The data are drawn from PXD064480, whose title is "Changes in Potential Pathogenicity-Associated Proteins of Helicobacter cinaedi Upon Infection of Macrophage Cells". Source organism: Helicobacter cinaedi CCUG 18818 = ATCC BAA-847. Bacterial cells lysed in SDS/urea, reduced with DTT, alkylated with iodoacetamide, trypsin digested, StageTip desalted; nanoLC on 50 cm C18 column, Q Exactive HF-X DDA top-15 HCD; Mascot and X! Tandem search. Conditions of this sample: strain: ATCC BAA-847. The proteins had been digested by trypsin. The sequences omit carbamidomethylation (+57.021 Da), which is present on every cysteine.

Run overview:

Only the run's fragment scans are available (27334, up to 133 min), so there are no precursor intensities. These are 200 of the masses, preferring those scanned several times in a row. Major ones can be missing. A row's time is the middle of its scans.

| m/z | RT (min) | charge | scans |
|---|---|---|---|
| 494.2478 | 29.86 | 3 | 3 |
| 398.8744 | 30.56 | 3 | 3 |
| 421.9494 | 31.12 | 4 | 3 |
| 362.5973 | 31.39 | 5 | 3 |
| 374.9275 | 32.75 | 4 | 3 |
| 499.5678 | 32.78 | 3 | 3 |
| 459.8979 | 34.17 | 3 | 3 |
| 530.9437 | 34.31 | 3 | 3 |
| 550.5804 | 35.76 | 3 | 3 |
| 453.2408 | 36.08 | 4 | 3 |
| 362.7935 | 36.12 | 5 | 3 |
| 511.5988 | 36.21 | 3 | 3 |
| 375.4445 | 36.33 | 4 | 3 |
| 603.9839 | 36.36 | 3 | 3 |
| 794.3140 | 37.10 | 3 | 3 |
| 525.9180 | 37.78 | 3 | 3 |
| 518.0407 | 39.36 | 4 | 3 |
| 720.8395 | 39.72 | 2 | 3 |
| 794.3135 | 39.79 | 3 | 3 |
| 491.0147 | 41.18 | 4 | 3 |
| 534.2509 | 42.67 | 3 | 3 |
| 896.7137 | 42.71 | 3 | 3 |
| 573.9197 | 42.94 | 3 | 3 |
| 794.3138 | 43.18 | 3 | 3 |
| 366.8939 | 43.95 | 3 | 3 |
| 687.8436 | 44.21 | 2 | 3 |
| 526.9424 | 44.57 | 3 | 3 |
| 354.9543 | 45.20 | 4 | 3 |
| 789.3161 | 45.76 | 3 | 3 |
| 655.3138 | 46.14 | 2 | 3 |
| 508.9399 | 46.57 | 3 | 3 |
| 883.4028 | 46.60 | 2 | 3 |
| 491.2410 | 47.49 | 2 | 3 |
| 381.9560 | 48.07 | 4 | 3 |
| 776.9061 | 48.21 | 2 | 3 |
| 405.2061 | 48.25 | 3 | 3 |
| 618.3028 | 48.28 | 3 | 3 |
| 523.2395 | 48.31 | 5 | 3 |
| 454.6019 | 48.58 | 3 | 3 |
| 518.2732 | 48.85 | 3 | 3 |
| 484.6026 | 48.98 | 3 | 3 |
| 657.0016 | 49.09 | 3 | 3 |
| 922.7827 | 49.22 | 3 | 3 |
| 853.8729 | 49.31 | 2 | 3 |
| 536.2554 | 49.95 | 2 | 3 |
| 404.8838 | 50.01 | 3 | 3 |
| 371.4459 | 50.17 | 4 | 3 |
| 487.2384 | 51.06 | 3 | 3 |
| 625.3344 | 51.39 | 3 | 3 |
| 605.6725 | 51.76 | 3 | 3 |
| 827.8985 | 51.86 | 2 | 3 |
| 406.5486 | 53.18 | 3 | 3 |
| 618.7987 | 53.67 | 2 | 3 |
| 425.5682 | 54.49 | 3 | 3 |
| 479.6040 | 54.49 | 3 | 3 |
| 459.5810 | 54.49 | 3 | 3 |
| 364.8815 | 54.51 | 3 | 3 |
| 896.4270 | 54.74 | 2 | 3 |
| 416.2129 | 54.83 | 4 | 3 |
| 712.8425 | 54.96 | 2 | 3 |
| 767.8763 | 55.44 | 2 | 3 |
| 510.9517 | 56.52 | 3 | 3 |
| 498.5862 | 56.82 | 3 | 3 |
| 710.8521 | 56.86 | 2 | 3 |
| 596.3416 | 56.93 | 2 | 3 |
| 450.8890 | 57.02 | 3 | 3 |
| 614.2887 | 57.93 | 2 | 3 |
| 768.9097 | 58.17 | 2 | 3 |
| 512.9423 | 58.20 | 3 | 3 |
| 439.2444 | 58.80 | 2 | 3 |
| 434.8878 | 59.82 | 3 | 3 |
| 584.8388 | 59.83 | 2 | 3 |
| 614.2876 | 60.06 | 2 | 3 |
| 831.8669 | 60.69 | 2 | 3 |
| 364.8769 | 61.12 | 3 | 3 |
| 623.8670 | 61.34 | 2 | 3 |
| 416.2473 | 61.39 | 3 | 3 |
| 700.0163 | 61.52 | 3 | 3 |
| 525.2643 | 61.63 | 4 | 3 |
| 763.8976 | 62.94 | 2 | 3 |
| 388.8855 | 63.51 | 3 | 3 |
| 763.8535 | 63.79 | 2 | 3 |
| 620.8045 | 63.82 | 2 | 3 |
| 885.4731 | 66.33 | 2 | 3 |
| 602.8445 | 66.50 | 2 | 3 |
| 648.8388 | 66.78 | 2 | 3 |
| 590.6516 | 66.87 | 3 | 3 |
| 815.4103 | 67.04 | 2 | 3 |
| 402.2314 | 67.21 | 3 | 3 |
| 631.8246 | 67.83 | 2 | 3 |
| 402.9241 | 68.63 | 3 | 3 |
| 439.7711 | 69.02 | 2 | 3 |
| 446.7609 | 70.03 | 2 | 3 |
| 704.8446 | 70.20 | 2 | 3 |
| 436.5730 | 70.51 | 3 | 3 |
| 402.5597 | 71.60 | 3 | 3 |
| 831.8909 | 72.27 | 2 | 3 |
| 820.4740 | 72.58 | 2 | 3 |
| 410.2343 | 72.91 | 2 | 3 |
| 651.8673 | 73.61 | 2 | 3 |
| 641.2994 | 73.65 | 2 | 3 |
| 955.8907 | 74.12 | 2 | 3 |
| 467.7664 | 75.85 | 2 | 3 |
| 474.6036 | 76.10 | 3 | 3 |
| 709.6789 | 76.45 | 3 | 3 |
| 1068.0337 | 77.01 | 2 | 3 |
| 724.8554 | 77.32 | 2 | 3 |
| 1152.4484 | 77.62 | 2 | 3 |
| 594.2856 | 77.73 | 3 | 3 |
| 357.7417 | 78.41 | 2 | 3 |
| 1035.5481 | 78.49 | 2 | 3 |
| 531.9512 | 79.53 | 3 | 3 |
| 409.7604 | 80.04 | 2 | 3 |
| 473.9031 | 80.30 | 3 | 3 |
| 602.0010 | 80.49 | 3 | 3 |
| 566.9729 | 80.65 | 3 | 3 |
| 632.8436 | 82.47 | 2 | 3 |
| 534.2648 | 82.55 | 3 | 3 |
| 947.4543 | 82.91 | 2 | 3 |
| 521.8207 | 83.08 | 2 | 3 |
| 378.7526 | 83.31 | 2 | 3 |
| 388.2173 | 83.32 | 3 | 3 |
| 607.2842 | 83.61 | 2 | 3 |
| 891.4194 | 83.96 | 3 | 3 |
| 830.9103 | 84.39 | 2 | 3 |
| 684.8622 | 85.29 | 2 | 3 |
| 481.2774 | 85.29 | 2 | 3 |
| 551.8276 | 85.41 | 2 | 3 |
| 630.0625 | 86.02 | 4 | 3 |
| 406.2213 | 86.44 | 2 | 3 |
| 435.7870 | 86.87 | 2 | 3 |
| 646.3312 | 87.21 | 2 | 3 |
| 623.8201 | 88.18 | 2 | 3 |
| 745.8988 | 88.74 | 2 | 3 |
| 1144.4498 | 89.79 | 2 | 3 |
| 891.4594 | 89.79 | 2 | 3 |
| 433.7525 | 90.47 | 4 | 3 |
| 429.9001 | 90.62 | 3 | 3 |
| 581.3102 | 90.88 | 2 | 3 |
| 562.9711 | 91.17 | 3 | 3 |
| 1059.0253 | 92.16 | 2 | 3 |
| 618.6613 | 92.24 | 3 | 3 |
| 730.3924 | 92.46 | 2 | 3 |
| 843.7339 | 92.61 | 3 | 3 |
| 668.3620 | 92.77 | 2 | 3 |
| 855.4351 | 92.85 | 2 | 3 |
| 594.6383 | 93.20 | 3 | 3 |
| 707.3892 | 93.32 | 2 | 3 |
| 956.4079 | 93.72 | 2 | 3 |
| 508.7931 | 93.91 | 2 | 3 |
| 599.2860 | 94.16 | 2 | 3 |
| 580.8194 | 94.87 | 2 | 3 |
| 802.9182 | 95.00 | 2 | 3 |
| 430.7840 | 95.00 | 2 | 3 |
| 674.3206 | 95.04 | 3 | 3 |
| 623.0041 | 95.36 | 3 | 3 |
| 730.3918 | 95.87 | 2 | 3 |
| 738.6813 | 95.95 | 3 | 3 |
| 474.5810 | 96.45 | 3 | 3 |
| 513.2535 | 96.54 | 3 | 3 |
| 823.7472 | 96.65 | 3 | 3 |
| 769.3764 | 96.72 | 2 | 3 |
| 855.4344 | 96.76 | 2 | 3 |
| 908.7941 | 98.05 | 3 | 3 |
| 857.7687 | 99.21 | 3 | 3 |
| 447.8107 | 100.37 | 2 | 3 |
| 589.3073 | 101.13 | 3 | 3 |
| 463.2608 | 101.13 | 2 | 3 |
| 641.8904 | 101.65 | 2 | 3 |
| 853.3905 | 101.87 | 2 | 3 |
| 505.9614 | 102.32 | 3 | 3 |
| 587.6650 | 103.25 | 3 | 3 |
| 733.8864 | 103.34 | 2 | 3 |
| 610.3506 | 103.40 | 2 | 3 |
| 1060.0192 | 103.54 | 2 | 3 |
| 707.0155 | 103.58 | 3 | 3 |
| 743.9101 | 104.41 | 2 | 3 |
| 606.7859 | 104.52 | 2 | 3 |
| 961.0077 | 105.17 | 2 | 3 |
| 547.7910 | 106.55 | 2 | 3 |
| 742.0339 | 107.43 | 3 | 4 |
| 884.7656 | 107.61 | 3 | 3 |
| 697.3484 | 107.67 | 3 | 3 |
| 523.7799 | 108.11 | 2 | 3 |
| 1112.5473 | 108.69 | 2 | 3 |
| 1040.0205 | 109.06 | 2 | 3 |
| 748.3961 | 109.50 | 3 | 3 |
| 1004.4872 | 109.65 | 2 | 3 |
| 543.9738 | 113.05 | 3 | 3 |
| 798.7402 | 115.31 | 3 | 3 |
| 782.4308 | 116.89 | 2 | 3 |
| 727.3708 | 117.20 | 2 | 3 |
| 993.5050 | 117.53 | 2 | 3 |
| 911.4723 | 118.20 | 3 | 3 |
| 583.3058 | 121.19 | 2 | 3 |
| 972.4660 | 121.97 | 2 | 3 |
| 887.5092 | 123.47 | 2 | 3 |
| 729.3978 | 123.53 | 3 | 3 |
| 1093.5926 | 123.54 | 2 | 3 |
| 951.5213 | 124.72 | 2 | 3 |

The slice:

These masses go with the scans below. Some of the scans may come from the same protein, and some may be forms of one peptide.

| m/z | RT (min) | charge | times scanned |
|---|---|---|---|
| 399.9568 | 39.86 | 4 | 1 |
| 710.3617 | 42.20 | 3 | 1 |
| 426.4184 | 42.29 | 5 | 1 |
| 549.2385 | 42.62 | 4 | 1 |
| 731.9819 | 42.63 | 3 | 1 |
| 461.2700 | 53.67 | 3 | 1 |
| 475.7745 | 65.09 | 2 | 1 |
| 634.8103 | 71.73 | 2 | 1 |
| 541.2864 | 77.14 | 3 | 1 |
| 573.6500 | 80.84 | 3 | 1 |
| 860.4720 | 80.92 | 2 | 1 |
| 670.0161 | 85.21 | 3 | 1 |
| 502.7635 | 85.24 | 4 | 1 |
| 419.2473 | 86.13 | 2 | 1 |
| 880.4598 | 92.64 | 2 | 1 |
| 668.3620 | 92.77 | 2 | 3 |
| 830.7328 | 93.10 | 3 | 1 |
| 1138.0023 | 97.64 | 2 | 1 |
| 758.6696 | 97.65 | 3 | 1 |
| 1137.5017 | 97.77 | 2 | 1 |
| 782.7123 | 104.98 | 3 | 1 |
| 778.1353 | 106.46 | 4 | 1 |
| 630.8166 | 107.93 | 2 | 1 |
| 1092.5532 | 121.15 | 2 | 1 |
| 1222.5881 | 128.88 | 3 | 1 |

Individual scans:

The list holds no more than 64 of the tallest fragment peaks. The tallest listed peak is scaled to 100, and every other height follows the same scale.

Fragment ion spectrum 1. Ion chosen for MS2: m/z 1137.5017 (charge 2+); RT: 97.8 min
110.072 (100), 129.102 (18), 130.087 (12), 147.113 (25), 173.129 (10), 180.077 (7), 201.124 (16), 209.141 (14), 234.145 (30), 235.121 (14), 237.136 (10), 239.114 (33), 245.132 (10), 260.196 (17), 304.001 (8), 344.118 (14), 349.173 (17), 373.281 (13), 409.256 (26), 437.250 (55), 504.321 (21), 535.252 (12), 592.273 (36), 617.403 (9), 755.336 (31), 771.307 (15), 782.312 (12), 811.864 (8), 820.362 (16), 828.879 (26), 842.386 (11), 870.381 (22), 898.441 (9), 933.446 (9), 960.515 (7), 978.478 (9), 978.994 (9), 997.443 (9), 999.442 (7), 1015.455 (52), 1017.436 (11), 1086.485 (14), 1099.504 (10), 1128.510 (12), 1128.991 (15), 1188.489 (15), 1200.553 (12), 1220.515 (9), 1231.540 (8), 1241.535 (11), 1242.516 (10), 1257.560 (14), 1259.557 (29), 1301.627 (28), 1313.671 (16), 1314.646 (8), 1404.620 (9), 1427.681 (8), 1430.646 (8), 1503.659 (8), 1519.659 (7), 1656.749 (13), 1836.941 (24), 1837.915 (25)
Sequence: HTGTGGMEVFGNAPYYGWDSK (99%)
Fragment annotation:
110.07	imm(H)
129.10	y1-H2O
130.09	y1-NH3
147.11	y1
234.15	y2
239.11	b2
349.17	y3
535.25	y4
592.27	y5
755.34	y6
771.31	b8
782.31	internal PYYGWD
842.39	a9
870.38	b9
997.44	y8-H2O
999.44	b10-H2O
1015.46	y8
1017.44	b10
1086.49	y9
1128.51	p-H2O^2
1128.99	p-NH3^2
1200.55	y10
1241.54	b13-H2O
1242.52	b13-NH3
1257.56	y11
1259.56	b13
1404.62	y12
1519.66	b15

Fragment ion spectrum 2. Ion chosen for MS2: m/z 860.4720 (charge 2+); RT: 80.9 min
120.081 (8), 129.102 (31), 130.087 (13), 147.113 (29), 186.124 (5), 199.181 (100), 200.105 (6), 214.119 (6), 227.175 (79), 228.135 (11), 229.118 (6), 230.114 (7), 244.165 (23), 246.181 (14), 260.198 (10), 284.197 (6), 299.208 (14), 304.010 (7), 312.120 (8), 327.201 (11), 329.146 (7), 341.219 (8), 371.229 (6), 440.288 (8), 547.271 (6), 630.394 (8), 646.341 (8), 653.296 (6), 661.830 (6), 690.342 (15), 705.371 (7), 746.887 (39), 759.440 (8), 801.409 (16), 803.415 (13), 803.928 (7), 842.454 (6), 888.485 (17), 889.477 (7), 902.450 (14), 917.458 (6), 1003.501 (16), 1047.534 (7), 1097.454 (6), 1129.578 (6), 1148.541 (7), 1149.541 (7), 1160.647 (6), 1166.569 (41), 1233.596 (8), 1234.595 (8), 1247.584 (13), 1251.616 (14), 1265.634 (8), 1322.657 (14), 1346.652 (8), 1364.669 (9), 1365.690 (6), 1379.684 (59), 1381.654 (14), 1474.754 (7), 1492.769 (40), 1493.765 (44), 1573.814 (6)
Sequence: IIIGGVYDEEREVVK isolated at M+1 (99%)
Fragment annotation:
129.10	y1-H2O
130.09	y1-NH3
147.11	y1
199.18	a2
214.12	internal GGV
227.18	b2
228.14	internal IGG
229.12	internal EV
246.18	y2
284.20	internal IIG
327.20	internal IGGV
341.22	internal IIGG
630.39	y5
661.83	y11^2
690.34	y12^2
746.89	y13^2
759.44	y6
803.42	y14^2
888.49	y7
1003.50	y8
1148.54	y9-H2O
1149.54	y9-NH3
1166.57	y9
1265.63	y10
1322.66	y11
1379.68	y12
1474.75	y13-H2O
1492.77	y13
1493.77	y13 13C

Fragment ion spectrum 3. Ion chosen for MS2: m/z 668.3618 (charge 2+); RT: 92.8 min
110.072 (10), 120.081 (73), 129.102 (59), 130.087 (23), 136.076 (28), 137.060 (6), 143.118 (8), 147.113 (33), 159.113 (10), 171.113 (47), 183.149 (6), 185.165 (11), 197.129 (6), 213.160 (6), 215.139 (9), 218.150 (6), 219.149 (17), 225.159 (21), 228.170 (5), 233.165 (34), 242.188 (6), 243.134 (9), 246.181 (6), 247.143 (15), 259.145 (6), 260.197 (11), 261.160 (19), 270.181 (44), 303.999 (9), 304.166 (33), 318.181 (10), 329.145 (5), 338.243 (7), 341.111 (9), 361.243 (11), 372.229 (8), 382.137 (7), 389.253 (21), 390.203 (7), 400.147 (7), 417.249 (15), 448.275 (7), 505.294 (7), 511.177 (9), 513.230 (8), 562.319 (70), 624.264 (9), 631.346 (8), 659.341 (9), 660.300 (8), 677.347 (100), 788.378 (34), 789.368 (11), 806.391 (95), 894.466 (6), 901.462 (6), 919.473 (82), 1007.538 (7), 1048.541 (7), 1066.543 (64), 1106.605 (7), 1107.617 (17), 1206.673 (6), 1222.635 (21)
Sequence: unassigned

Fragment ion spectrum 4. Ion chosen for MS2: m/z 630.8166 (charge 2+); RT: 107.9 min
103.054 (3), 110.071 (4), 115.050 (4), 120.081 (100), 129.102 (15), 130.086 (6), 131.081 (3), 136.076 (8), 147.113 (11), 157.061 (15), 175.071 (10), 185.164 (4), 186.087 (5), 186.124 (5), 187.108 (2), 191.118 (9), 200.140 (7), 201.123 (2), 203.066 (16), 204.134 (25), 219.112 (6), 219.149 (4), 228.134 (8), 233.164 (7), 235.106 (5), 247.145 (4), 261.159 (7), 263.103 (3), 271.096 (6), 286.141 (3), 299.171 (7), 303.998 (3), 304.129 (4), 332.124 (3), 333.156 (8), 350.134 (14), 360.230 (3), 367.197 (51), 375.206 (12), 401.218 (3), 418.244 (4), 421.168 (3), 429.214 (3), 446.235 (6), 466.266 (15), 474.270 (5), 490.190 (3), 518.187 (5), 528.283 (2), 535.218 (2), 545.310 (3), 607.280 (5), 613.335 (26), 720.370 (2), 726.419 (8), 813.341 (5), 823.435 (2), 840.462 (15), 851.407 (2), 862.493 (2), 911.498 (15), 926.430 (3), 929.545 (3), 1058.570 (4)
Sequence: SDFANIFVYGK (99%)
Fragment annotation:
120.08	imm(F)
129.10	y1-H2O
130.09	y1-NH3
136.08	imm(Y)
147.11	y1
175.07	a2
186.09	internal AN
186.12	y2-H2O
187.11	y2-NH3
191.12	internal FA-CO
200.14	internal NI-CO
203.07	b2
204.13	y2
219.11	internal FA
219.15	internal FV-CO
228.13	internal NI
233.16	internal IF-CO
235.11	internal DF-CO
247.15	internal FV
261.16	internal IF
263.10	internal DF
299.17	internal ANI
332.12	b3-H2O
333.16	internal FAN
350.13	b3
360.23	internal IFV
367.20	y3
375.21	internal NIF
421.17	b4
466.27	y4
474.27	internal NIFV
518.19	b5-NH3
535.22	b5
613.34	y5
726.42	y6
823.44	y7-NH3
840.46	y7
911.50	y8
1058.57	y9

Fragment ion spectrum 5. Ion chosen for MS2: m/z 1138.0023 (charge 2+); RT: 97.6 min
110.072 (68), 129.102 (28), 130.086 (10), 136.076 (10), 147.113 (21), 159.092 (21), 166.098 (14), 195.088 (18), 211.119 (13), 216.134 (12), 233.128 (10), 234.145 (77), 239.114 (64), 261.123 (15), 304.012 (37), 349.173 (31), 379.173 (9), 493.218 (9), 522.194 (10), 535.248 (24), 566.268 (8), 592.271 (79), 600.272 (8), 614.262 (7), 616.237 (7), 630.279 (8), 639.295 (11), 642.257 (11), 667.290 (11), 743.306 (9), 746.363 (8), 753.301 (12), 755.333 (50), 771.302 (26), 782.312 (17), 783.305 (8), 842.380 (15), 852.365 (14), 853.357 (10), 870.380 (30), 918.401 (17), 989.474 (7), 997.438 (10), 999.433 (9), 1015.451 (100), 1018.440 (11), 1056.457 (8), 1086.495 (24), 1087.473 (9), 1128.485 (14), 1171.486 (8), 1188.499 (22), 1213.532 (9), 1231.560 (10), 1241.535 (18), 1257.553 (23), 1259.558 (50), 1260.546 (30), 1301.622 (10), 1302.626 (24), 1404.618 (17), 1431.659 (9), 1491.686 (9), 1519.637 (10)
Sequence: HTGTGGMEVFGNAPYYGWDSK isolated at M+1 (99%)
Fragment annotation:
110.07	imm(H)
129.10	y1-H2O
130.09	y1-NH3
136.08	imm(Y)
147.11	y1
159.09	imm(W)
211.12	a2
216.13	y2-H2O
233.13	internal PY-CO
234.15	y2
239.11	b2
261.12	internal PY
349.17	y3
379.17	b4-H2O
493.22	b6-H2O
522.19	internal YGWD
535.25	y4
592.27	y5
630.28	b13^2
642.26	b7
667.29	internal PYYGW
753.30	b8-H2O
755.33	y6
771.30	b8
782.31	internal PYYGWD
842.38	a9
852.37	b9-H2O
870.38	b9
918.40	y7
997.44	y8-H2O
999.43	b10-H2O
1015.45	y8
1018.44	y19^2
1056.46	b11-H2O
1086.50	y9
1128.49	p-H2O^2
1171.49	b12-NH3
1188.50	b12
1241.54	b13-H2O
1257.55	y11
1259.56	b13
1404.62	y12
1519.64	b15

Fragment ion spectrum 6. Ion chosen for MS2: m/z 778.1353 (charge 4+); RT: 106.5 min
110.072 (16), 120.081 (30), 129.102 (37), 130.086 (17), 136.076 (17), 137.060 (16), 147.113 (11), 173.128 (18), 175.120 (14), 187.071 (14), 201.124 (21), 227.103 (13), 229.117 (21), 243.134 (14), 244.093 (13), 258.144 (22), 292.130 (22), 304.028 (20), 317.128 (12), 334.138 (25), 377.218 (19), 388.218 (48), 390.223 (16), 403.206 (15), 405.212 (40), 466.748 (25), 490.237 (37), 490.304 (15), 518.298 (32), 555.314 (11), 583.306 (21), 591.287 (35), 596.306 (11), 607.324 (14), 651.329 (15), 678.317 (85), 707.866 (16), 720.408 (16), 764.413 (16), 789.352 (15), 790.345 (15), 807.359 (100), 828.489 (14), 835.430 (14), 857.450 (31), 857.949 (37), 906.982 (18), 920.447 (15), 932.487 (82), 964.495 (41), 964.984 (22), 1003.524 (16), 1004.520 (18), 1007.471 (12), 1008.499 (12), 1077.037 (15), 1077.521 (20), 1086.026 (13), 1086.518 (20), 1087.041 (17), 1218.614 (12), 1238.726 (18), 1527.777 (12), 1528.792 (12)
Sequence: GEFIESKPIYHLIGEVDSSSIESTSNNR isolated at M+1 (99%)
Fragment annotation:
110.07	imm(H)
120.08	imm(F)
136.08	imm(Y)
173.13	internal SI-CO
175.12	y1
187.07	b2
201.12	internal SI
229.12	internal EV
243.13	internal IE
334.14	b3
403.21	y3
490.24	y4
591.29	y5
651.33	b11^2
678.32	y6
707.87	b12^2
764.41	b13^2
789.35	y7-H2O
807.36	y7
857.45	b15^2
857.95	b15^2 13C
906.98	b16^2
920.45	y8
964.50	b17^2
1007.47	y9
1086.03	b20-H2O^2
1086.52	b20-NH3^2

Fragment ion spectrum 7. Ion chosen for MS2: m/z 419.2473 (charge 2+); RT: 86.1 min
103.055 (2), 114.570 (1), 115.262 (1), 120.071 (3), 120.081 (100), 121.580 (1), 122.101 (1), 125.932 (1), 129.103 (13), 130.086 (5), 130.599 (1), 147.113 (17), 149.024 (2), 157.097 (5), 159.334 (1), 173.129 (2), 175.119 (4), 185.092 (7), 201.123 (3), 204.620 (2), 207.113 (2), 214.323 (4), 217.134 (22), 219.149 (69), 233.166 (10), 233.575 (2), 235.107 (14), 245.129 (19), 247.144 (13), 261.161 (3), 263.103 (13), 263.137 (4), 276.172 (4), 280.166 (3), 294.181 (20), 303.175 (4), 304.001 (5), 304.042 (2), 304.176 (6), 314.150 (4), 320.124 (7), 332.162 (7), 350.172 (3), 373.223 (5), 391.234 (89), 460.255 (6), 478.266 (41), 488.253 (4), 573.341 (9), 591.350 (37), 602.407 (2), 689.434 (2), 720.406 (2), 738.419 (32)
Sequence: VFLSPFK (99%)
Fragment annotation:
120.08	imm(F)
129.10	y1-H2O
130.09	y1-NH3
147.11	y1
157.10	internal SP-CO
173.13	internal LS-CO
185.09	internal SP
201.12	internal LS
217.13	internal PF-CO
219.15	a2
233.17	internal FL-CO
245.13	internal PF
247.14	b2
261.16	internal FL
276.17	y2-H2O
294.18	y2
314.15	internal SPF-H2O
332.16	internal SPF
373.22	y3-H2O
391.23	y3
460.26	y4-H2O
478.27	y4
573.34	y5-H2O
591.35	y5
720.41	y6-H2O
738.42	y6

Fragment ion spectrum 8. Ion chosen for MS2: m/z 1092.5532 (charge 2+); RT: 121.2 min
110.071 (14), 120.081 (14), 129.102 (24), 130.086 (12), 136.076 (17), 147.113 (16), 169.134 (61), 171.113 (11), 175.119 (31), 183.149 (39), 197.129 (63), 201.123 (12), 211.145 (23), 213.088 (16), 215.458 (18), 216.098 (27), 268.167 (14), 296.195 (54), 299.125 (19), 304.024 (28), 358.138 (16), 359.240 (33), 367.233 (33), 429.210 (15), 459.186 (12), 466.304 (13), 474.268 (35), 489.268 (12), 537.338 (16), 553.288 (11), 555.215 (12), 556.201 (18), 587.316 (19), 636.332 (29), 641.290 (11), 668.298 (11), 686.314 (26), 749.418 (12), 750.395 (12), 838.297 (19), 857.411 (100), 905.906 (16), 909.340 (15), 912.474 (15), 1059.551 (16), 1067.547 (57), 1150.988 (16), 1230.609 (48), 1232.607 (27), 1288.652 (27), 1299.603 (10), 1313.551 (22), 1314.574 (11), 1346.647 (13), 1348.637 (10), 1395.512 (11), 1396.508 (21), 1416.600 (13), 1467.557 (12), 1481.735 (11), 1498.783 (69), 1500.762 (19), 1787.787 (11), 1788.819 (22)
Sequence: SQQDNLPITQFYLFDNLK (99%)
Fragment annotation:
120.08	imm(F)
129.10	y1-H2O
130.09	y1-NH3
136.08	imm(Y)
147.11	y1
216.10	b2
358.14	internal QDN
459.19	b4
489.27	y4
555.22	b5-H2O
556.20	b5-NH3
587.32	internal PITQF
636.33	y5
668.30	b6-H2O
686.31	b6
749.42	y6
912.47	y7
1059.55	y8
1288.65	y10
1498.78	y12

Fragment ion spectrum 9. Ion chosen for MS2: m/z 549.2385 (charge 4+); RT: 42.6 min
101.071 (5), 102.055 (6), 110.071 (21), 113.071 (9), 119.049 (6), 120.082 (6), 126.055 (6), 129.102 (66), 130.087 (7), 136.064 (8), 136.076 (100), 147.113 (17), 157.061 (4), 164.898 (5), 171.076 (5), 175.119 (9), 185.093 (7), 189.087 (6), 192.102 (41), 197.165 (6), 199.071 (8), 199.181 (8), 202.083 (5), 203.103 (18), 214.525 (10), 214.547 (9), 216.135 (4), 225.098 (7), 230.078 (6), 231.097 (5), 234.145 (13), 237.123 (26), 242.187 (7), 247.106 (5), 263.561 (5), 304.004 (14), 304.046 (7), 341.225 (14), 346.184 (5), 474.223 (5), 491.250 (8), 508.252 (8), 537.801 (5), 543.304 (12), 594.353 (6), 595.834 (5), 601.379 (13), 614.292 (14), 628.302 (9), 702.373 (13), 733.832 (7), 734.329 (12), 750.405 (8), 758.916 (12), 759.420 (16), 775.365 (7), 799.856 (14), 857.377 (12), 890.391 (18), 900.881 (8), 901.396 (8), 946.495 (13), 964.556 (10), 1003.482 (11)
Sequence: YTESN[+0.9840]NQESHIDFHQESK (70%); else YTESNN[+0.9840]QESHIDFHQESK (15%)
Fragment annotation (first sequence):
101.07	imm(Q)
102.06	imm(E)
110.07	imm(H)
120.08	imm(F)
129.10	y1-H2O
130.09	y1-NH3
136.08	imm(Y)
147.11	y1
202.08	internal N[+0.9840]N-CO
203.10	internal TE-CO
216.14	y2-H2O
225.10	internal SH
230.08	internal N[+0.9840]N
231.10	internal TE
234.15	y2
237.12	a2
247.11	b2-H2O
474.22	y4-NH3
491.25	y4
614.29	y10^2
628.30	y5
733.83	y12-H2O^2
734.33	y12-NH3^2
775.37	y6
799.86	y13^2
857.38	y14^2
890.39	y7
900.88	y15^2
1003.48	y8

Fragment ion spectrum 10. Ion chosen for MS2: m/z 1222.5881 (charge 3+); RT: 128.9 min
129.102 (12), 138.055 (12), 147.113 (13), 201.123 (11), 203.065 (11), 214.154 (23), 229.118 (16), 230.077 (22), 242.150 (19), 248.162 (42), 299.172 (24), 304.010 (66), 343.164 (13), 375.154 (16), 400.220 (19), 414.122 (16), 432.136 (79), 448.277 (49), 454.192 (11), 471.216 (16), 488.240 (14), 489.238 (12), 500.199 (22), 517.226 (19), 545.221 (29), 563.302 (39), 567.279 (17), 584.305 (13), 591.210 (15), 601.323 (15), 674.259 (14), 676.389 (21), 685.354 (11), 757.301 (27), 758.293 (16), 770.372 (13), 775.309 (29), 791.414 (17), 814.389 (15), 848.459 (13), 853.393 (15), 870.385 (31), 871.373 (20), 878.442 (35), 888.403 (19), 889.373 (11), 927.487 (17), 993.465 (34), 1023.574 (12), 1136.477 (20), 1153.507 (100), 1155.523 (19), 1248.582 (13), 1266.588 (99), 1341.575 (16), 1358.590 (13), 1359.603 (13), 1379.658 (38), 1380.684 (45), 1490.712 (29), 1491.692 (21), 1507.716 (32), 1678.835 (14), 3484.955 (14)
Sequence: DSNDIETIQDNLLGEVETGIQILCDSDIDSLTK isolated at M+2 (95%)
Fragment annotation:
129.10	y1-H2O
147.11	y1
201.12	internal SL
203.07	b2
214.15	internal IQ-CO
229.12	internal DI
230.08	internal ND
242.15	internal IQ
248.16	y2
299.17	internal GIQ
400.22	internal TGIQ
414.12	b4-H2O
432.14	b4
448.28	y4
471.22	internal IQDN
488.24	y9-H2O^2
517.23	a5
545.22	b5
563.30	y5
674.26	b6
676.39	y6
757.30	b7-H2O
758.29	b7-NH3
775.31	b7
791.41	y7
870.39	b8-H2O
871.37	b8-NH3
878.44	y8
888.40	b8
993.47	y9
1136.48	y10-NH3
1153.51	y10
1248.58	y11-H2O
1266.59	y11
1341.58	b12-NH3
1358.59	b12
1359.60	b12 13C
1379.66	y12
1490.71	y13-NH3
1507.72	y13

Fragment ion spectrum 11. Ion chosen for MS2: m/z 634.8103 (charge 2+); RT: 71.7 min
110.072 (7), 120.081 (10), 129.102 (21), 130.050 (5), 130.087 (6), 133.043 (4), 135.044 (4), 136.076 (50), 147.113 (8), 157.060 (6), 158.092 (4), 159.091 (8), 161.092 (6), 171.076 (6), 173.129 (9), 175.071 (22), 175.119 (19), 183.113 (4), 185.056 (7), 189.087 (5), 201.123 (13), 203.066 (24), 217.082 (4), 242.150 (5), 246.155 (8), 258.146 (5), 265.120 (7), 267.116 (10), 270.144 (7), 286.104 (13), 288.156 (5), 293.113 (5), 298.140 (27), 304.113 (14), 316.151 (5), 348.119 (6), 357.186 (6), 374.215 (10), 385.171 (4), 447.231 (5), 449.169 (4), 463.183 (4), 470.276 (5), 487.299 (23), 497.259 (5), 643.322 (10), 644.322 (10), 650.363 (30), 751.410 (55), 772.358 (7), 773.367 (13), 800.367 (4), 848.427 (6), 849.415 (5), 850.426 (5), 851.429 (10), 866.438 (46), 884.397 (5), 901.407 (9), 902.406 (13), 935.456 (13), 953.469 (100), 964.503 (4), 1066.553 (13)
Sequence: DSLSDTYLQAR (99%)
Fragment annotation:
136.08	imm(Y)
158.09	y1-NH3
173.13	internal SL-CO
175.07	a2
175.12	y1
183.11	internal SL-H2O
185.06	b2-H2O
189.09	internal DT-CO
201.12	internal SL
203.07	b2
217.08	internal DT
242.15	internal LQ
246.16	y2
265.12	internal TY
286.10	internal SDT-H2O
288.16	a3
298.14	b3-H2O
304.11	internal SDT
316.15	b3
357.19	y3-NH3
374.22	y3
385.17	b4-H2O
470.28	y4-NH3
487.30	y4
650.36	y5
751.41	y6
848.43	y7-H2O
849.42	y7-NH3
866.44	y7
935.46	y8-H2O
953.47	y8
1066.55	y9

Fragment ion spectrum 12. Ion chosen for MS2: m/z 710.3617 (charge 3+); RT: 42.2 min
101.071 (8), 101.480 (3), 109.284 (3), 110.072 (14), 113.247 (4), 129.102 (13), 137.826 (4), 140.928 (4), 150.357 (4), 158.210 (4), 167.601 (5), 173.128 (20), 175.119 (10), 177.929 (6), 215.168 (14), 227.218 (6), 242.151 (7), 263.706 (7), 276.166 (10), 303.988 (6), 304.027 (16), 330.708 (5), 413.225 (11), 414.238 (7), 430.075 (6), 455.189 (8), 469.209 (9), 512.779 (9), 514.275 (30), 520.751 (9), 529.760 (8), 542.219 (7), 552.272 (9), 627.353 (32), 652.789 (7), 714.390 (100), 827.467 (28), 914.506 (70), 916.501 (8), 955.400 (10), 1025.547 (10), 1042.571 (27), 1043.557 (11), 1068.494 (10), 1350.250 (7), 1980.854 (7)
Sequence: ESTHSKDTSLQSISITHTR isolated at M+1 (99%)
Fragment annotation:
101.07	imm(Q)
110.07	imm(H)
175.12	y1
242.15	internal LQ
276.17	y2
413.23	y3
414.24	y7^2
455.19	b4
512.78	y9-H2O^2
514.28	y4
542.22	b5
627.35	y5
714.39	y6
827.47	y7
914.51	y8
955.40	b9-H2O
1025.55	y9-NH3
1042.57	y9
1068.49	b10-H2O

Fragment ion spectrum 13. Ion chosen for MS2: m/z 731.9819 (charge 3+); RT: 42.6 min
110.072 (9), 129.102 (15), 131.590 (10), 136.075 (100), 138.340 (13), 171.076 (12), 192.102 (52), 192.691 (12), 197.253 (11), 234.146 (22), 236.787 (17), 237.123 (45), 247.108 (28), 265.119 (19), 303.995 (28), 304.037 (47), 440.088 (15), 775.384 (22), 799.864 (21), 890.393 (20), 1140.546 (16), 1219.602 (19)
Sequence: YTESN[+0.9840]NQESHIDFHQESK (80%); else YTESNN[+0.9840]QESHIDFHQESK (5%)
Fragment annotation (first sequence):
110.07	imm(H)
129.10	y1-H2O
136.08	imm(Y)
234.15	y2
237.12	a2
247.11	b2-H2O
265.12	b2
775.38	y6
799.86	y13^2
890.39	y7
1140.55	y9

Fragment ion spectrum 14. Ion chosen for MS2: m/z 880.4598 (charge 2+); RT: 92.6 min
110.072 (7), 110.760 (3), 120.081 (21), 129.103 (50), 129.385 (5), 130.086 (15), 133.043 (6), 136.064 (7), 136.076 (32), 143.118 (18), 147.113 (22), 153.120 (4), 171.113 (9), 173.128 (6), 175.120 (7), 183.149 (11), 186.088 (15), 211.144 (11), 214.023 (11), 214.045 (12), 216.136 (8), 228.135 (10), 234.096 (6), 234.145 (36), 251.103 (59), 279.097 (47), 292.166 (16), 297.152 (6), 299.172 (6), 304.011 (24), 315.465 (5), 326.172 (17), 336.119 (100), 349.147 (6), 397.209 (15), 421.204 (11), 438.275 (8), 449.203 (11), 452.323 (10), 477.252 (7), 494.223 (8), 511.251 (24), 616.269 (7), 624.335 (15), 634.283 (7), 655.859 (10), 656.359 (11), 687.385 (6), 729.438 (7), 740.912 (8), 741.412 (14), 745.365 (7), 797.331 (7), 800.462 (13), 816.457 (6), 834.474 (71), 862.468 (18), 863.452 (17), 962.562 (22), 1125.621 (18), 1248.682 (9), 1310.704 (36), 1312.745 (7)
Sequence: DYGIGQYKPLLNYSK isolated at M+1 (99%)
Fragment annotation:
129.10	y1-H2O
130.09	y1-NH3
136.08	imm(Y)
143.12	internal GI-CO
147.11	y1
171.11	internal GI
183.15	internal PL-CO
186.09	internal GQ
211.14	internal PL
216.14	y2-H2O
228.14	internal LN
234.15	y2
251.10	a2
279.10	b2
292.17	internal YK
299.17	internal IGQ
336.12	b3
349.15	internal GQY
397.21	y3
449.20	b4
452.32	internal KPLL
494.22	y4-NH3
511.25	y4
616.27	b6-H2O
624.34	y5
634.28	b6
655.86	y11^2
656.36	y11^2 13C
740.91	y13^2
741.41	y13^2 13C
816.46	y7-H2O
834.47	y7
962.56	y8
1125.62	y9
1310.70	y11

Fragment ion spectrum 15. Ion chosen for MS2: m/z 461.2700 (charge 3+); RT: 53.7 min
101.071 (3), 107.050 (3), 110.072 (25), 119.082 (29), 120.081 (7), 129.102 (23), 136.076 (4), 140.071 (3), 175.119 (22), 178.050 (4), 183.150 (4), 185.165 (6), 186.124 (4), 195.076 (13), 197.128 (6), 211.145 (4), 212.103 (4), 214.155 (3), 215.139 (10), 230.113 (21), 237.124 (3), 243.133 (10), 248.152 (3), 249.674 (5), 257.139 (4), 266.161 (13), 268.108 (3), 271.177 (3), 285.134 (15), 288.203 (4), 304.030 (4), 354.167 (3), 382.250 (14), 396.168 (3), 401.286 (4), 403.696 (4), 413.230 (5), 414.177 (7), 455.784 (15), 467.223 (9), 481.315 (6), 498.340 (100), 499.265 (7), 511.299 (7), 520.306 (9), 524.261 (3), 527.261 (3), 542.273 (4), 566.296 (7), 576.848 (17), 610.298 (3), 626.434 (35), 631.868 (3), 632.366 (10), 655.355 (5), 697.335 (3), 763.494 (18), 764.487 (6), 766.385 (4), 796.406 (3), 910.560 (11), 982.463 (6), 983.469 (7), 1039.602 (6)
Sequence: TQIEFHKPILR (99%)
Fragment annotation:
101.07	imm(Q)
110.07	imm(H)
120.08	imm(F)
175.12	y1
183.15	internal PI-CO
211.15	internal PI
212.10	b2-H2O
215.14	internal IE-CO
230.11	b2
243.13	internal IE
249.67	y4^2
257.14	internal FH-CO
266.16	internal HK
271.18	y2-NH3
285.13	internal FH
288.20	y2
382.25	y6^2
396.17	internal EFH-H2O
401.29	y3
413.23	internal FHK
414.18	internal EFH
455.78	y7^2
481.32	y4-NH3
498.34	y4
511.30	y8-H2O^2
520.31	y8^2
527.26	internal IEFH
542.27	internal EFHK
576.85	y9^2
626.43	y5
631.87	y10-H2O^2
632.37	y10-NH3^2
763.49	y6
910.56	y7
1039.60	y8

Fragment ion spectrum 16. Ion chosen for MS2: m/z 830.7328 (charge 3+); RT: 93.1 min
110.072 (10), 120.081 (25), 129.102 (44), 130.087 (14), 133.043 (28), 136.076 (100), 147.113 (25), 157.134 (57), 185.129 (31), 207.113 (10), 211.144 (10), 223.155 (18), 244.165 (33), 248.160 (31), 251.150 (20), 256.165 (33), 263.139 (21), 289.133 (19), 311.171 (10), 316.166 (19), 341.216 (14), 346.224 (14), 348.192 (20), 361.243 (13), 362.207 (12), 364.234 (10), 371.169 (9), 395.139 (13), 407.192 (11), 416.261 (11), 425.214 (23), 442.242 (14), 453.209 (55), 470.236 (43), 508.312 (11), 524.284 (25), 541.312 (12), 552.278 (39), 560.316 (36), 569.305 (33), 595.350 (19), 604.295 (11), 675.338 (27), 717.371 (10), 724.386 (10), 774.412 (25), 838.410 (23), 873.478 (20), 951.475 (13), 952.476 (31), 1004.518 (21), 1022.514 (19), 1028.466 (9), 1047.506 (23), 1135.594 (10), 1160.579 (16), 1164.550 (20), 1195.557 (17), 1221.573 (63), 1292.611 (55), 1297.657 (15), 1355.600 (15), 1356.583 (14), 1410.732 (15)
Sequence: ALYACKPFAICNENNESFITK (99%)
Fragment annotation:
120.08	imm(F)
129.10	y1-H2O
130.09	y1-NH3
133.04	imm(C(cam))
136.08	imm(Y)
147.11	y1
157.13	a2
185.13	b2
248.16	y2
316.17	internal PFA
348.19	b3
361.24	y3
362.21	internal FIT
395.14	internal YAC
508.31	y4
595.35	y5
724.39	y6
951.48	b8
952.48	y8
1022.51	b9
1135.59	b10
1195.56	y10
1355.60	y11

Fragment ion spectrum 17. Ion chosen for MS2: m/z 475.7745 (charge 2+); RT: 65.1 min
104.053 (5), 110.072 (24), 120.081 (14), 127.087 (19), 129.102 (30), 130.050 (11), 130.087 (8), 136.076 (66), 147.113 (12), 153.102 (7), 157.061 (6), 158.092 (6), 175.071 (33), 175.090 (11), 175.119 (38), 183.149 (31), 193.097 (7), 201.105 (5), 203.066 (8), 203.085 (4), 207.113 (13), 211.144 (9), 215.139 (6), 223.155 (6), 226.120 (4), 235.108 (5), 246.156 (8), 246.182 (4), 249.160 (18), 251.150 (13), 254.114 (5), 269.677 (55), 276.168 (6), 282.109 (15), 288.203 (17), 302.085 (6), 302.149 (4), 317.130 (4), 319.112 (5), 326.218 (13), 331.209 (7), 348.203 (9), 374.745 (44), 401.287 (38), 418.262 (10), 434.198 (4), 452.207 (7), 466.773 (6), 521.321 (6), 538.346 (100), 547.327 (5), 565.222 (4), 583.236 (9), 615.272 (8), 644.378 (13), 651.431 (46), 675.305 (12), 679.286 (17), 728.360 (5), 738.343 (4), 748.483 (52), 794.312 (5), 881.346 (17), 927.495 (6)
Sequence: DSPLHILR (99%)
Fragment annotation:
110.07	imm(H)
158.09	y1-NH3
175.07	a2
175.12	y1
183.15	internal PL-CO
203.07	b2
211.14	internal PL
223.16	internal LH-CO
251.15	internal LH
269.68	y4^2
282.11	b3-H2O
288.20	y2
326.22	y5^2
348.20	internal PLH
374.75	y6^2
401.29	y3
418.26	y7^2
466.77	p-H2O^2
521.32	y4-NH3
538.35	y4
651.43	y5
748.48	y6

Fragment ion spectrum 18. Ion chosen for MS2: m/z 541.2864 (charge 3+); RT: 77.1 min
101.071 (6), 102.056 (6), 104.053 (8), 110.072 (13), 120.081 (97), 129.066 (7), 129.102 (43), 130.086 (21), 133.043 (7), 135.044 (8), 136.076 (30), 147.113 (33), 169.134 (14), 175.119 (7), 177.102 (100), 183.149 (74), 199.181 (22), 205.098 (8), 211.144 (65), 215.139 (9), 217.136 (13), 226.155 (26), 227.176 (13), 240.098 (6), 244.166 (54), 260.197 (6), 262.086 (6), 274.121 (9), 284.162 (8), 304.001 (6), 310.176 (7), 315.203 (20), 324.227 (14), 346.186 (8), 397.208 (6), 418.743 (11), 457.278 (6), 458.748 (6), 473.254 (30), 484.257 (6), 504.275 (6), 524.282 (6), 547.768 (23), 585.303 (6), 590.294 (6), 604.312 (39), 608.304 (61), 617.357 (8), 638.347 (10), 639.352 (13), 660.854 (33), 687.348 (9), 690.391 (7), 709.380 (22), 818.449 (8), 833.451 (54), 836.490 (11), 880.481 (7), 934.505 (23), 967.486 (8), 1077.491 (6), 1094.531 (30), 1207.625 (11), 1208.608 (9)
Sequence: GFPLICTPKPNSYK (99%)
Fragment annotation:
120.08	imm(F)
129.10	y1-H2O
130.09	y1-NH3
133.04	imm(C(cam))
136.08	imm(Y)
147.11	y1
177.10	a2
183.15	internal PL-CO
199.18	internal LI-CO
205.10	b2
211.14	internal PL
226.16	internal PK
227.18	internal LI
262.09	internal CT
274.12	internal IC
310.18	y2
324.23	internal PLI
397.21	y3
458.75	y8-H2O^2
473.25	y12^3
484.26	internal PLIC
524.28	internal PKPNS
547.77	y9^2
585.30	internal PLICT
590.29	y5-H2O
604.31	y10^2
608.30	y5
660.85	y11^2
687.35	internal PKPNSY
709.38	y12^2
833.45	y7
934.51	y8
1094.53	y9
1207.63	y10
1208.61	b11-NH3

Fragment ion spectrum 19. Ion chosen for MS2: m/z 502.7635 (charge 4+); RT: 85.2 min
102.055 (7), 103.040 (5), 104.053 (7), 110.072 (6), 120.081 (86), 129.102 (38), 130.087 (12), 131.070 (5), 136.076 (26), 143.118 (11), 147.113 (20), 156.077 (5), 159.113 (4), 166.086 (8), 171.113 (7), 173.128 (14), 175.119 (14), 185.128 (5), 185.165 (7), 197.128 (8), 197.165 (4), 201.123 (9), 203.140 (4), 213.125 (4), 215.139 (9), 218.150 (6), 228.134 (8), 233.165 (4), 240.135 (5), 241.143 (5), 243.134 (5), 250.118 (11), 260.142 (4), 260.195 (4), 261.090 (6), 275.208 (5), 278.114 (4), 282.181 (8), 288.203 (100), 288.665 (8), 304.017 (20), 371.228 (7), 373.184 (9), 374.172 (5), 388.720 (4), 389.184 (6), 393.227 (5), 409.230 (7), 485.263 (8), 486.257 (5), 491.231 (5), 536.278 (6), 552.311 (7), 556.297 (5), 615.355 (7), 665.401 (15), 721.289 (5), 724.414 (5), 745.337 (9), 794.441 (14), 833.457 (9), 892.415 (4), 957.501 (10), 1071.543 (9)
Sequence: MKEIFSSLNYELNYKK isolated at M+1 (99%)
Fragment annotation:
102.06	imm(E)
104.05	imm(M)
120.08	imm(F)
129.10	y1-H2O
130.09	y1-NH3
136.08	imm(Y)
147.11	y1
260.14	b2
275.21	y2
371.23	internal KEI
388.72	y6-H2O^2
389.18	b3
536.28	y8^2
552.31	y4
665.40	y5
794.44	y6
957.50	y7
1071.54	y8

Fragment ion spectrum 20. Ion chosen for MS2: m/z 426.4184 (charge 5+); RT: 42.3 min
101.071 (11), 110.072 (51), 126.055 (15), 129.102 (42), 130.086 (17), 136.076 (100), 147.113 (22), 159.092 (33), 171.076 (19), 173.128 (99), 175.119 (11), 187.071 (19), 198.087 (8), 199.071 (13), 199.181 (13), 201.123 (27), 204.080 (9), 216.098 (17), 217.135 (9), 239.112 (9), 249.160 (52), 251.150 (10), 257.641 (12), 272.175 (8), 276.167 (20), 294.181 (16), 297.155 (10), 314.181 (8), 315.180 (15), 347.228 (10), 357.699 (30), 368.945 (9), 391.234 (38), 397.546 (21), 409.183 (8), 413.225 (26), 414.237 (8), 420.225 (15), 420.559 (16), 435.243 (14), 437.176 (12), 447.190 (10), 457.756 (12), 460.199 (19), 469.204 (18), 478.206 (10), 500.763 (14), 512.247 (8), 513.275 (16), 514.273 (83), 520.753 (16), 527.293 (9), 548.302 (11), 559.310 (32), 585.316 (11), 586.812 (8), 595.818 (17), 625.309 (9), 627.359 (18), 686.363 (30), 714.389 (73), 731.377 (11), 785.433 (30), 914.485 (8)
Sequence: ESTHSKDTSLQSISITHTR (90%)
Fragment annotation:
101.07	imm(Q)
110.07	imm(H)
175.12	y1
199.07	b2-H2O
257.64	y4^2
276.17	y2
314.18	y5^2
357.70	y6^2
413.23	y3
414.24	y7^2
437.18	b4-H2O
457.76	y8^2
478.21	b9-H2O^2
513.28	y9-NH3^2
514.27	y4
627.36	y5
714.39	y6

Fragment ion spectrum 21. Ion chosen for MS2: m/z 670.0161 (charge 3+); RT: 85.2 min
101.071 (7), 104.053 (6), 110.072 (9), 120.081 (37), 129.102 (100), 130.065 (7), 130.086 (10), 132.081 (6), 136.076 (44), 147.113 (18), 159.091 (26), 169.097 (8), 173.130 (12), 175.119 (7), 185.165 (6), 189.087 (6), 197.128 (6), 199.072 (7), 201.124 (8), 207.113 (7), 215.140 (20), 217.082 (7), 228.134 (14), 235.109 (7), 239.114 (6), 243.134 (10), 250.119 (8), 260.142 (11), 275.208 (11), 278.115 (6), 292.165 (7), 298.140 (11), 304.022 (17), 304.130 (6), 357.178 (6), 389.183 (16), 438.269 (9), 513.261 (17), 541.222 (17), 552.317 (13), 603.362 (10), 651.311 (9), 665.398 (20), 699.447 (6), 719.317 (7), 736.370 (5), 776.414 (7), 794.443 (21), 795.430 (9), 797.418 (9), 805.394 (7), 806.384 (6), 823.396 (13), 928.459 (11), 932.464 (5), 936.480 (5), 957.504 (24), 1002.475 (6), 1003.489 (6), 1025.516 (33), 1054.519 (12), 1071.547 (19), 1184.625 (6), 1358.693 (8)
Sequence: MKEIFSSLNYELNYKK isolated at M+1 (99%)
Fragment annotation:
104.05	imm(M)
120.08	imm(F)
129.10	y1-H2O
130.09	y1-NH3
136.08	imm(Y)
147.11	y1
260.14	b2
275.21	y2
357.18	internal ELN
389.18	b3
438.27	y3
552.32	y4
665.40	y5
736.37	b6
794.44	y6
805.39	b7-H2O
806.38	b7-NH3
823.40	b7
936.48	b8
957.50	y7
1054.52	y8-NH3
1071.55	y8
1184.63	y9
1358.69	y11

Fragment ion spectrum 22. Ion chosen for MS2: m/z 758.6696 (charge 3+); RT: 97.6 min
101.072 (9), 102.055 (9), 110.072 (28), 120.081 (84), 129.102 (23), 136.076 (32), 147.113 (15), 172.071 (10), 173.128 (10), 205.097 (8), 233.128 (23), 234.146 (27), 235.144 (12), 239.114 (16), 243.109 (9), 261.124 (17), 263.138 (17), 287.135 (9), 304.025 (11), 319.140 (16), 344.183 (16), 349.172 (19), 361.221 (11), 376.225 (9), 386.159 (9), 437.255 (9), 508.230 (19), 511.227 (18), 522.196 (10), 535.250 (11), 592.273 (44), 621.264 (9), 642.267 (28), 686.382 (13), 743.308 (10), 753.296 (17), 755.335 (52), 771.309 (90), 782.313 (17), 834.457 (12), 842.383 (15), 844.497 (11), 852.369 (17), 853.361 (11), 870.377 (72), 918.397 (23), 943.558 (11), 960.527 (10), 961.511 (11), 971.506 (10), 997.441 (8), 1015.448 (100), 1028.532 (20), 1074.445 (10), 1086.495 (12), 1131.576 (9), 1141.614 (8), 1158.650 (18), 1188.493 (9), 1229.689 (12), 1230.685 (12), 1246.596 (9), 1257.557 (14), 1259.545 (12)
The same neutral mass as scan 1, in a different charge state and at about the same time. Shared peaks include scan 1's y2, y3, y4, y5, y6, y8, y9 and y11.
Sequence: HTGTGGMEVFGNAPYYGWDSK (99%)
Fragment annotation:
102.06	imm(E)
110.07	imm(H)
120.08	imm(F)
129.10	y1-H2O
136.08	imm(Y)
147.11	y1
172.07	internal GN
205.10	internal FG
233.13	internal PY-CO
234.15	y2
239.11	b2
243.11	internal GNA
261.12	internal PY
319.14	internal FGN
349.17	y3
386.16	b8^2
508.23	y8^2
511.23	b6
522.20	internal YGWD
535.25	y4
592.27	y5
642.27	b7
753.30	b8-H2O
755.34	y6
771.31	b8
782.31	internal PYYGWD
842.38	a9
852.37	b9-H2O
870.38	b9
918.40	y7
997.44	y8-H2O
1015.45	y8
1086.50	y9
1257.56	y11
1259.55	b13

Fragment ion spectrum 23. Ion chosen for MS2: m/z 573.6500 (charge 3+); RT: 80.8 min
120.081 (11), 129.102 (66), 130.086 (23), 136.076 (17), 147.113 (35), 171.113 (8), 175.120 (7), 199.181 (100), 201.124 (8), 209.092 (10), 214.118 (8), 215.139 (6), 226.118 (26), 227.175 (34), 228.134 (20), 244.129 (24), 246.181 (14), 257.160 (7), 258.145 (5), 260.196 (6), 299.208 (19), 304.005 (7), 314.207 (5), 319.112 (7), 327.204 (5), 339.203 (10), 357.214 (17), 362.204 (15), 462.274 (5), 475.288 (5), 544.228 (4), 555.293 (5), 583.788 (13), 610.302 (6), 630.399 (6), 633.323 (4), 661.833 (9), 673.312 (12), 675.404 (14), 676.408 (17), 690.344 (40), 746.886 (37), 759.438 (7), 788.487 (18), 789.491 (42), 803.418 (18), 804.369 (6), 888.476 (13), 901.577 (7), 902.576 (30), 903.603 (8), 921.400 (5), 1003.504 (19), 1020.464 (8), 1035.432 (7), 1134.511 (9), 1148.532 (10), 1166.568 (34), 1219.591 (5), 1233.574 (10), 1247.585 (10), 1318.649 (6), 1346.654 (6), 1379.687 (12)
Sequence: IIIGGVYDEEREVVK (99%)
Fragment annotation:
129.10	y1-H2O
130.09	y1-NH3
136.08	imm(Y)
147.11	y1
171.11	internal IG
199.18	a2
214.12	internal GGV
227.18	b2
228.13	internal IGG
246.18	y2
327.20	internal IGGV
583.79	y9^2
630.40	y5
633.32	y10^2
661.83	y11^2
690.34	y12^2
746.89	y13^2
759.44	y6
888.48	y7
1003.50	y8
1166.57	y9
1379.69	y12
Probably mixed in: DKILSLLSQK, 2+, precursor 572.85. Ions: b2 244.13, b3 357.21, y3 362.20, y4 475.29, y6 675.40, y7 788.49, y8 901.58

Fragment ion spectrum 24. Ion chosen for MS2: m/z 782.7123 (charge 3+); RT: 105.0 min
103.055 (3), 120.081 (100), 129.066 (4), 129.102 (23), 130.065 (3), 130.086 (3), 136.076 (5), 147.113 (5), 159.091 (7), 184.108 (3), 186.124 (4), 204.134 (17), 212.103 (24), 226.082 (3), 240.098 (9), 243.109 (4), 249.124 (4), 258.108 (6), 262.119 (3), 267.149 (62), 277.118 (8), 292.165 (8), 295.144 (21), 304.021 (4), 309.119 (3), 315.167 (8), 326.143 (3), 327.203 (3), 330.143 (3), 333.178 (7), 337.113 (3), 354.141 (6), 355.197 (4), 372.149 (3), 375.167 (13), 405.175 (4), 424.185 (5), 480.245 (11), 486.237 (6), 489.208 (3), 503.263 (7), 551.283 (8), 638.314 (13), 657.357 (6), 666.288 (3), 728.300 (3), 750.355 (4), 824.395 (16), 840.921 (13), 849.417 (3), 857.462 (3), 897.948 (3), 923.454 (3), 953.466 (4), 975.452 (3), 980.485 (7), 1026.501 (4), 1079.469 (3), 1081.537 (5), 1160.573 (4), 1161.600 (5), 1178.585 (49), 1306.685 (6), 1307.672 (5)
Sequence: FFEQNPNYKPTGVWSAFEGK (99%)
Fragment annotation:
120.08	imm(F)
129.10	y1-H2O
130.09	y1-NH3
136.08	imm(Y)
147.11	y1
159.09	imm(W)
184.11	internal NP-CO
186.12	y2-H2O
204.13	y2
212.10	internal NP
240.10	internal EQ-H2O
243.11	internal QN
249.12	internal FE-CO
258.11	internal EQ
267.15	a2
277.12	internal FE
292.17	internal YK
295.14	b2
315.17	y3-H2O
327.20	internal KPT
333.18	y3
354.14	internal EQN-H2O
355.20	internal PTGV
372.15	internal EQN
375.17	internal PNY
405.18	internal FEQ
424.19	b3
480.25	y4
489.21	internal NPNY
503.26	internal PNYK
551.28	y5
638.31	y6
666.29	b5
824.40	y7
840.92	y15^2
897.95	y16^2
923.45	y8
953.47	y17-NH3^2
980.49	y9
1026.50	y18^2
1081.54	y10
1160.57	y11-H2O
1178.59	y11
1306.69	y12

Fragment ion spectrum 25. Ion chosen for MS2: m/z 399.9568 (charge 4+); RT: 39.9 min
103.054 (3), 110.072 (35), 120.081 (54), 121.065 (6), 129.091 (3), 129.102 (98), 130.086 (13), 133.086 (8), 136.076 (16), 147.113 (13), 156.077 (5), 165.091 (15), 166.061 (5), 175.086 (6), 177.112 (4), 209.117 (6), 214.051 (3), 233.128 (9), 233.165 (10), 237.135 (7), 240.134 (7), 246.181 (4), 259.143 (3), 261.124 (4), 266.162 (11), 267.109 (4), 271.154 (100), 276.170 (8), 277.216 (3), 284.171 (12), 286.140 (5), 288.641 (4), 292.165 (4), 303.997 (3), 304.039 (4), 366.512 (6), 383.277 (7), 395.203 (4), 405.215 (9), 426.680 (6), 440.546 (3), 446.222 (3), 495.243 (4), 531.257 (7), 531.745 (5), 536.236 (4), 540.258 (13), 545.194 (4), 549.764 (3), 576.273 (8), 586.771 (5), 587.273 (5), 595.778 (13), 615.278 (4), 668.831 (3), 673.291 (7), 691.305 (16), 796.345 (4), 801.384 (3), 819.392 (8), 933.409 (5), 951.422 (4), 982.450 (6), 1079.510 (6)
Sequence: LFKEPYKDYEHK (99%)
Fragment annotation:
110.07	imm(H)
120.08	imm(F)
129.10	y1-H2O
130.09	y1-NH3
136.08	imm(Y)
147.11	y1
233.17	a2
266.16	y2-H2O
284.17	y2
288.64	y4^2
395.20	y3-H2O
446.22	y10^3
495.24	y11^3
531.26	y8-H2O^2
531.75	y8-NH3^2
536.24	internal KDYE
540.26	y8^2
545.19	internal DYEH
576.27	y4
595.78	y9-H2O^2
668.83	y10^2
673.29	y5-H2O
691.31	y5
796.35	internal PYKDYE
801.38	y6-H2O
819.39	y6
982.45	y7
1079.51	y8

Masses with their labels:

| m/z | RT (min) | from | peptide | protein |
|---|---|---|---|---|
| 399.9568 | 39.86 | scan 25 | LFKEPYKDYEHK | Lipase family protein (A0AAI8MNE3) |
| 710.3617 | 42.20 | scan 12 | ESTHSKDTSLQSISITHTR isolated at M+1 | Lipase family protein (A0AAI8MNE3) |
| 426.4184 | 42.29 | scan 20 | ESTHSKDTSLQSISITHTR | Lipase family protein (A0AAI8MNE3) |
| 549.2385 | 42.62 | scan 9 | YTESN[+0.9840]NQESHIDFHQESK (uncertain) | Lipase family protein (A0AAI8MNE3) |
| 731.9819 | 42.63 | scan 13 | YTESN[+0.9840]NQESHIDFHQESK (uncertain) | Lipase family protein (A0AAI8MNE3) |
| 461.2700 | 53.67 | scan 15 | TQIEFHKPILR | Lipase family protein (A0AAI8MNE3) |
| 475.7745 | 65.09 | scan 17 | DSPLHILR | Lipase family protein (A0AAI8MNE3) |
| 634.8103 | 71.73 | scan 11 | DSLSDTYLQAR | Lipase family protein (A0AAI8MNE3) |
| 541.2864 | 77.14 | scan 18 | GFPLICTPKPNSYK | Lipase family protein (A0AAI8MNE3) |
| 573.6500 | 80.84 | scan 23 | IIIGGVYDEEREVVK | Lipase family protein (A0AAI8MNE3) |
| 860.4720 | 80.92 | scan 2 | IIIGGVYDEEREVVK isolated at M+1 | Lipase family protein (A0AAI8MNE3) |
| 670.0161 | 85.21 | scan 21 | MKEIFSSLNYELNYKK isolated at M+1 | Lipase family protein (A0AAI8MNE3) |
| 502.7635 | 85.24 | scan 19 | MKEIFSSLNYELNYKK isolated at M+1 | Lipase family protein (A0AAI8MNE3) |
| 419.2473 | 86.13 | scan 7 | VFLSPFK | Lipase family protein (A0AAI8MNE3) |
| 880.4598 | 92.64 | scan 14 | DYGIGQYKPLLNYSK isolated at M+1 | Lipase family protein (A0AAI8MNE3) |
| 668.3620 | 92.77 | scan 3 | unassigned | - |
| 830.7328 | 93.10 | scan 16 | ALYACKPFAICNENNESFITK | Lipase family protein (A0AAI8MNE3) |
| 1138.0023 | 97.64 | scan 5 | HTGTGGMEVFGNAPYYGWDSK isolated at M+1 | Lipase family protein (A0AAI8MNE3) |
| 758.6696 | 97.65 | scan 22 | HTGTGGMEVFGNAPYYGWDSK | Lipase family protein (A0AAI8MNE3) |
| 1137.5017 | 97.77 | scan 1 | HTGTGGMEVFGNAPYYGWDSK | Lipase family protein (A0AAI8MNE3) |
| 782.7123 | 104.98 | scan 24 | FFEQNPNYKPTGVWSAFEGK | Lipase family protein (A0AAI8MNE3) |
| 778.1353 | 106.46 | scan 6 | GEFIESKPIYHLIGEVDSSSIESTSNNR isolated at M+1 | Lipase family protein (A0AAI8MNE3) |
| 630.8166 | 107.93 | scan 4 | SDFANIFVYGK | Lipase family protein (A0AAI8MNE3) |
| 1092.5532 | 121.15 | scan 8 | SQQDNLPITQFYLFDNLK | Lipase family protein (A0AAI8MNE3) |
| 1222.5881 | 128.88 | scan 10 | DSNDIETIQDNLLGEVETGIQILCDSDIDSLTK isolated at M+2 | Lipase family protein (A0AAI8MNE3) |

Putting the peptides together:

- Scans 1, 2, 4, 5, 6, 7, 8, 9, 10, 11, 12, 13, 14, 15, 16, 17, 18, 19, 20, 21, 22, 23, 24 and 25: 18 peptides of Lipase family protein (HCBAA847_1584, A0AAI8MNE3). These scans cover residues 1-78, 89-110, 225-242, 282-309, 480-493, 512-522, 530-547, 612-638, 645-670, 696-710 and 759-799 of its 874 residues.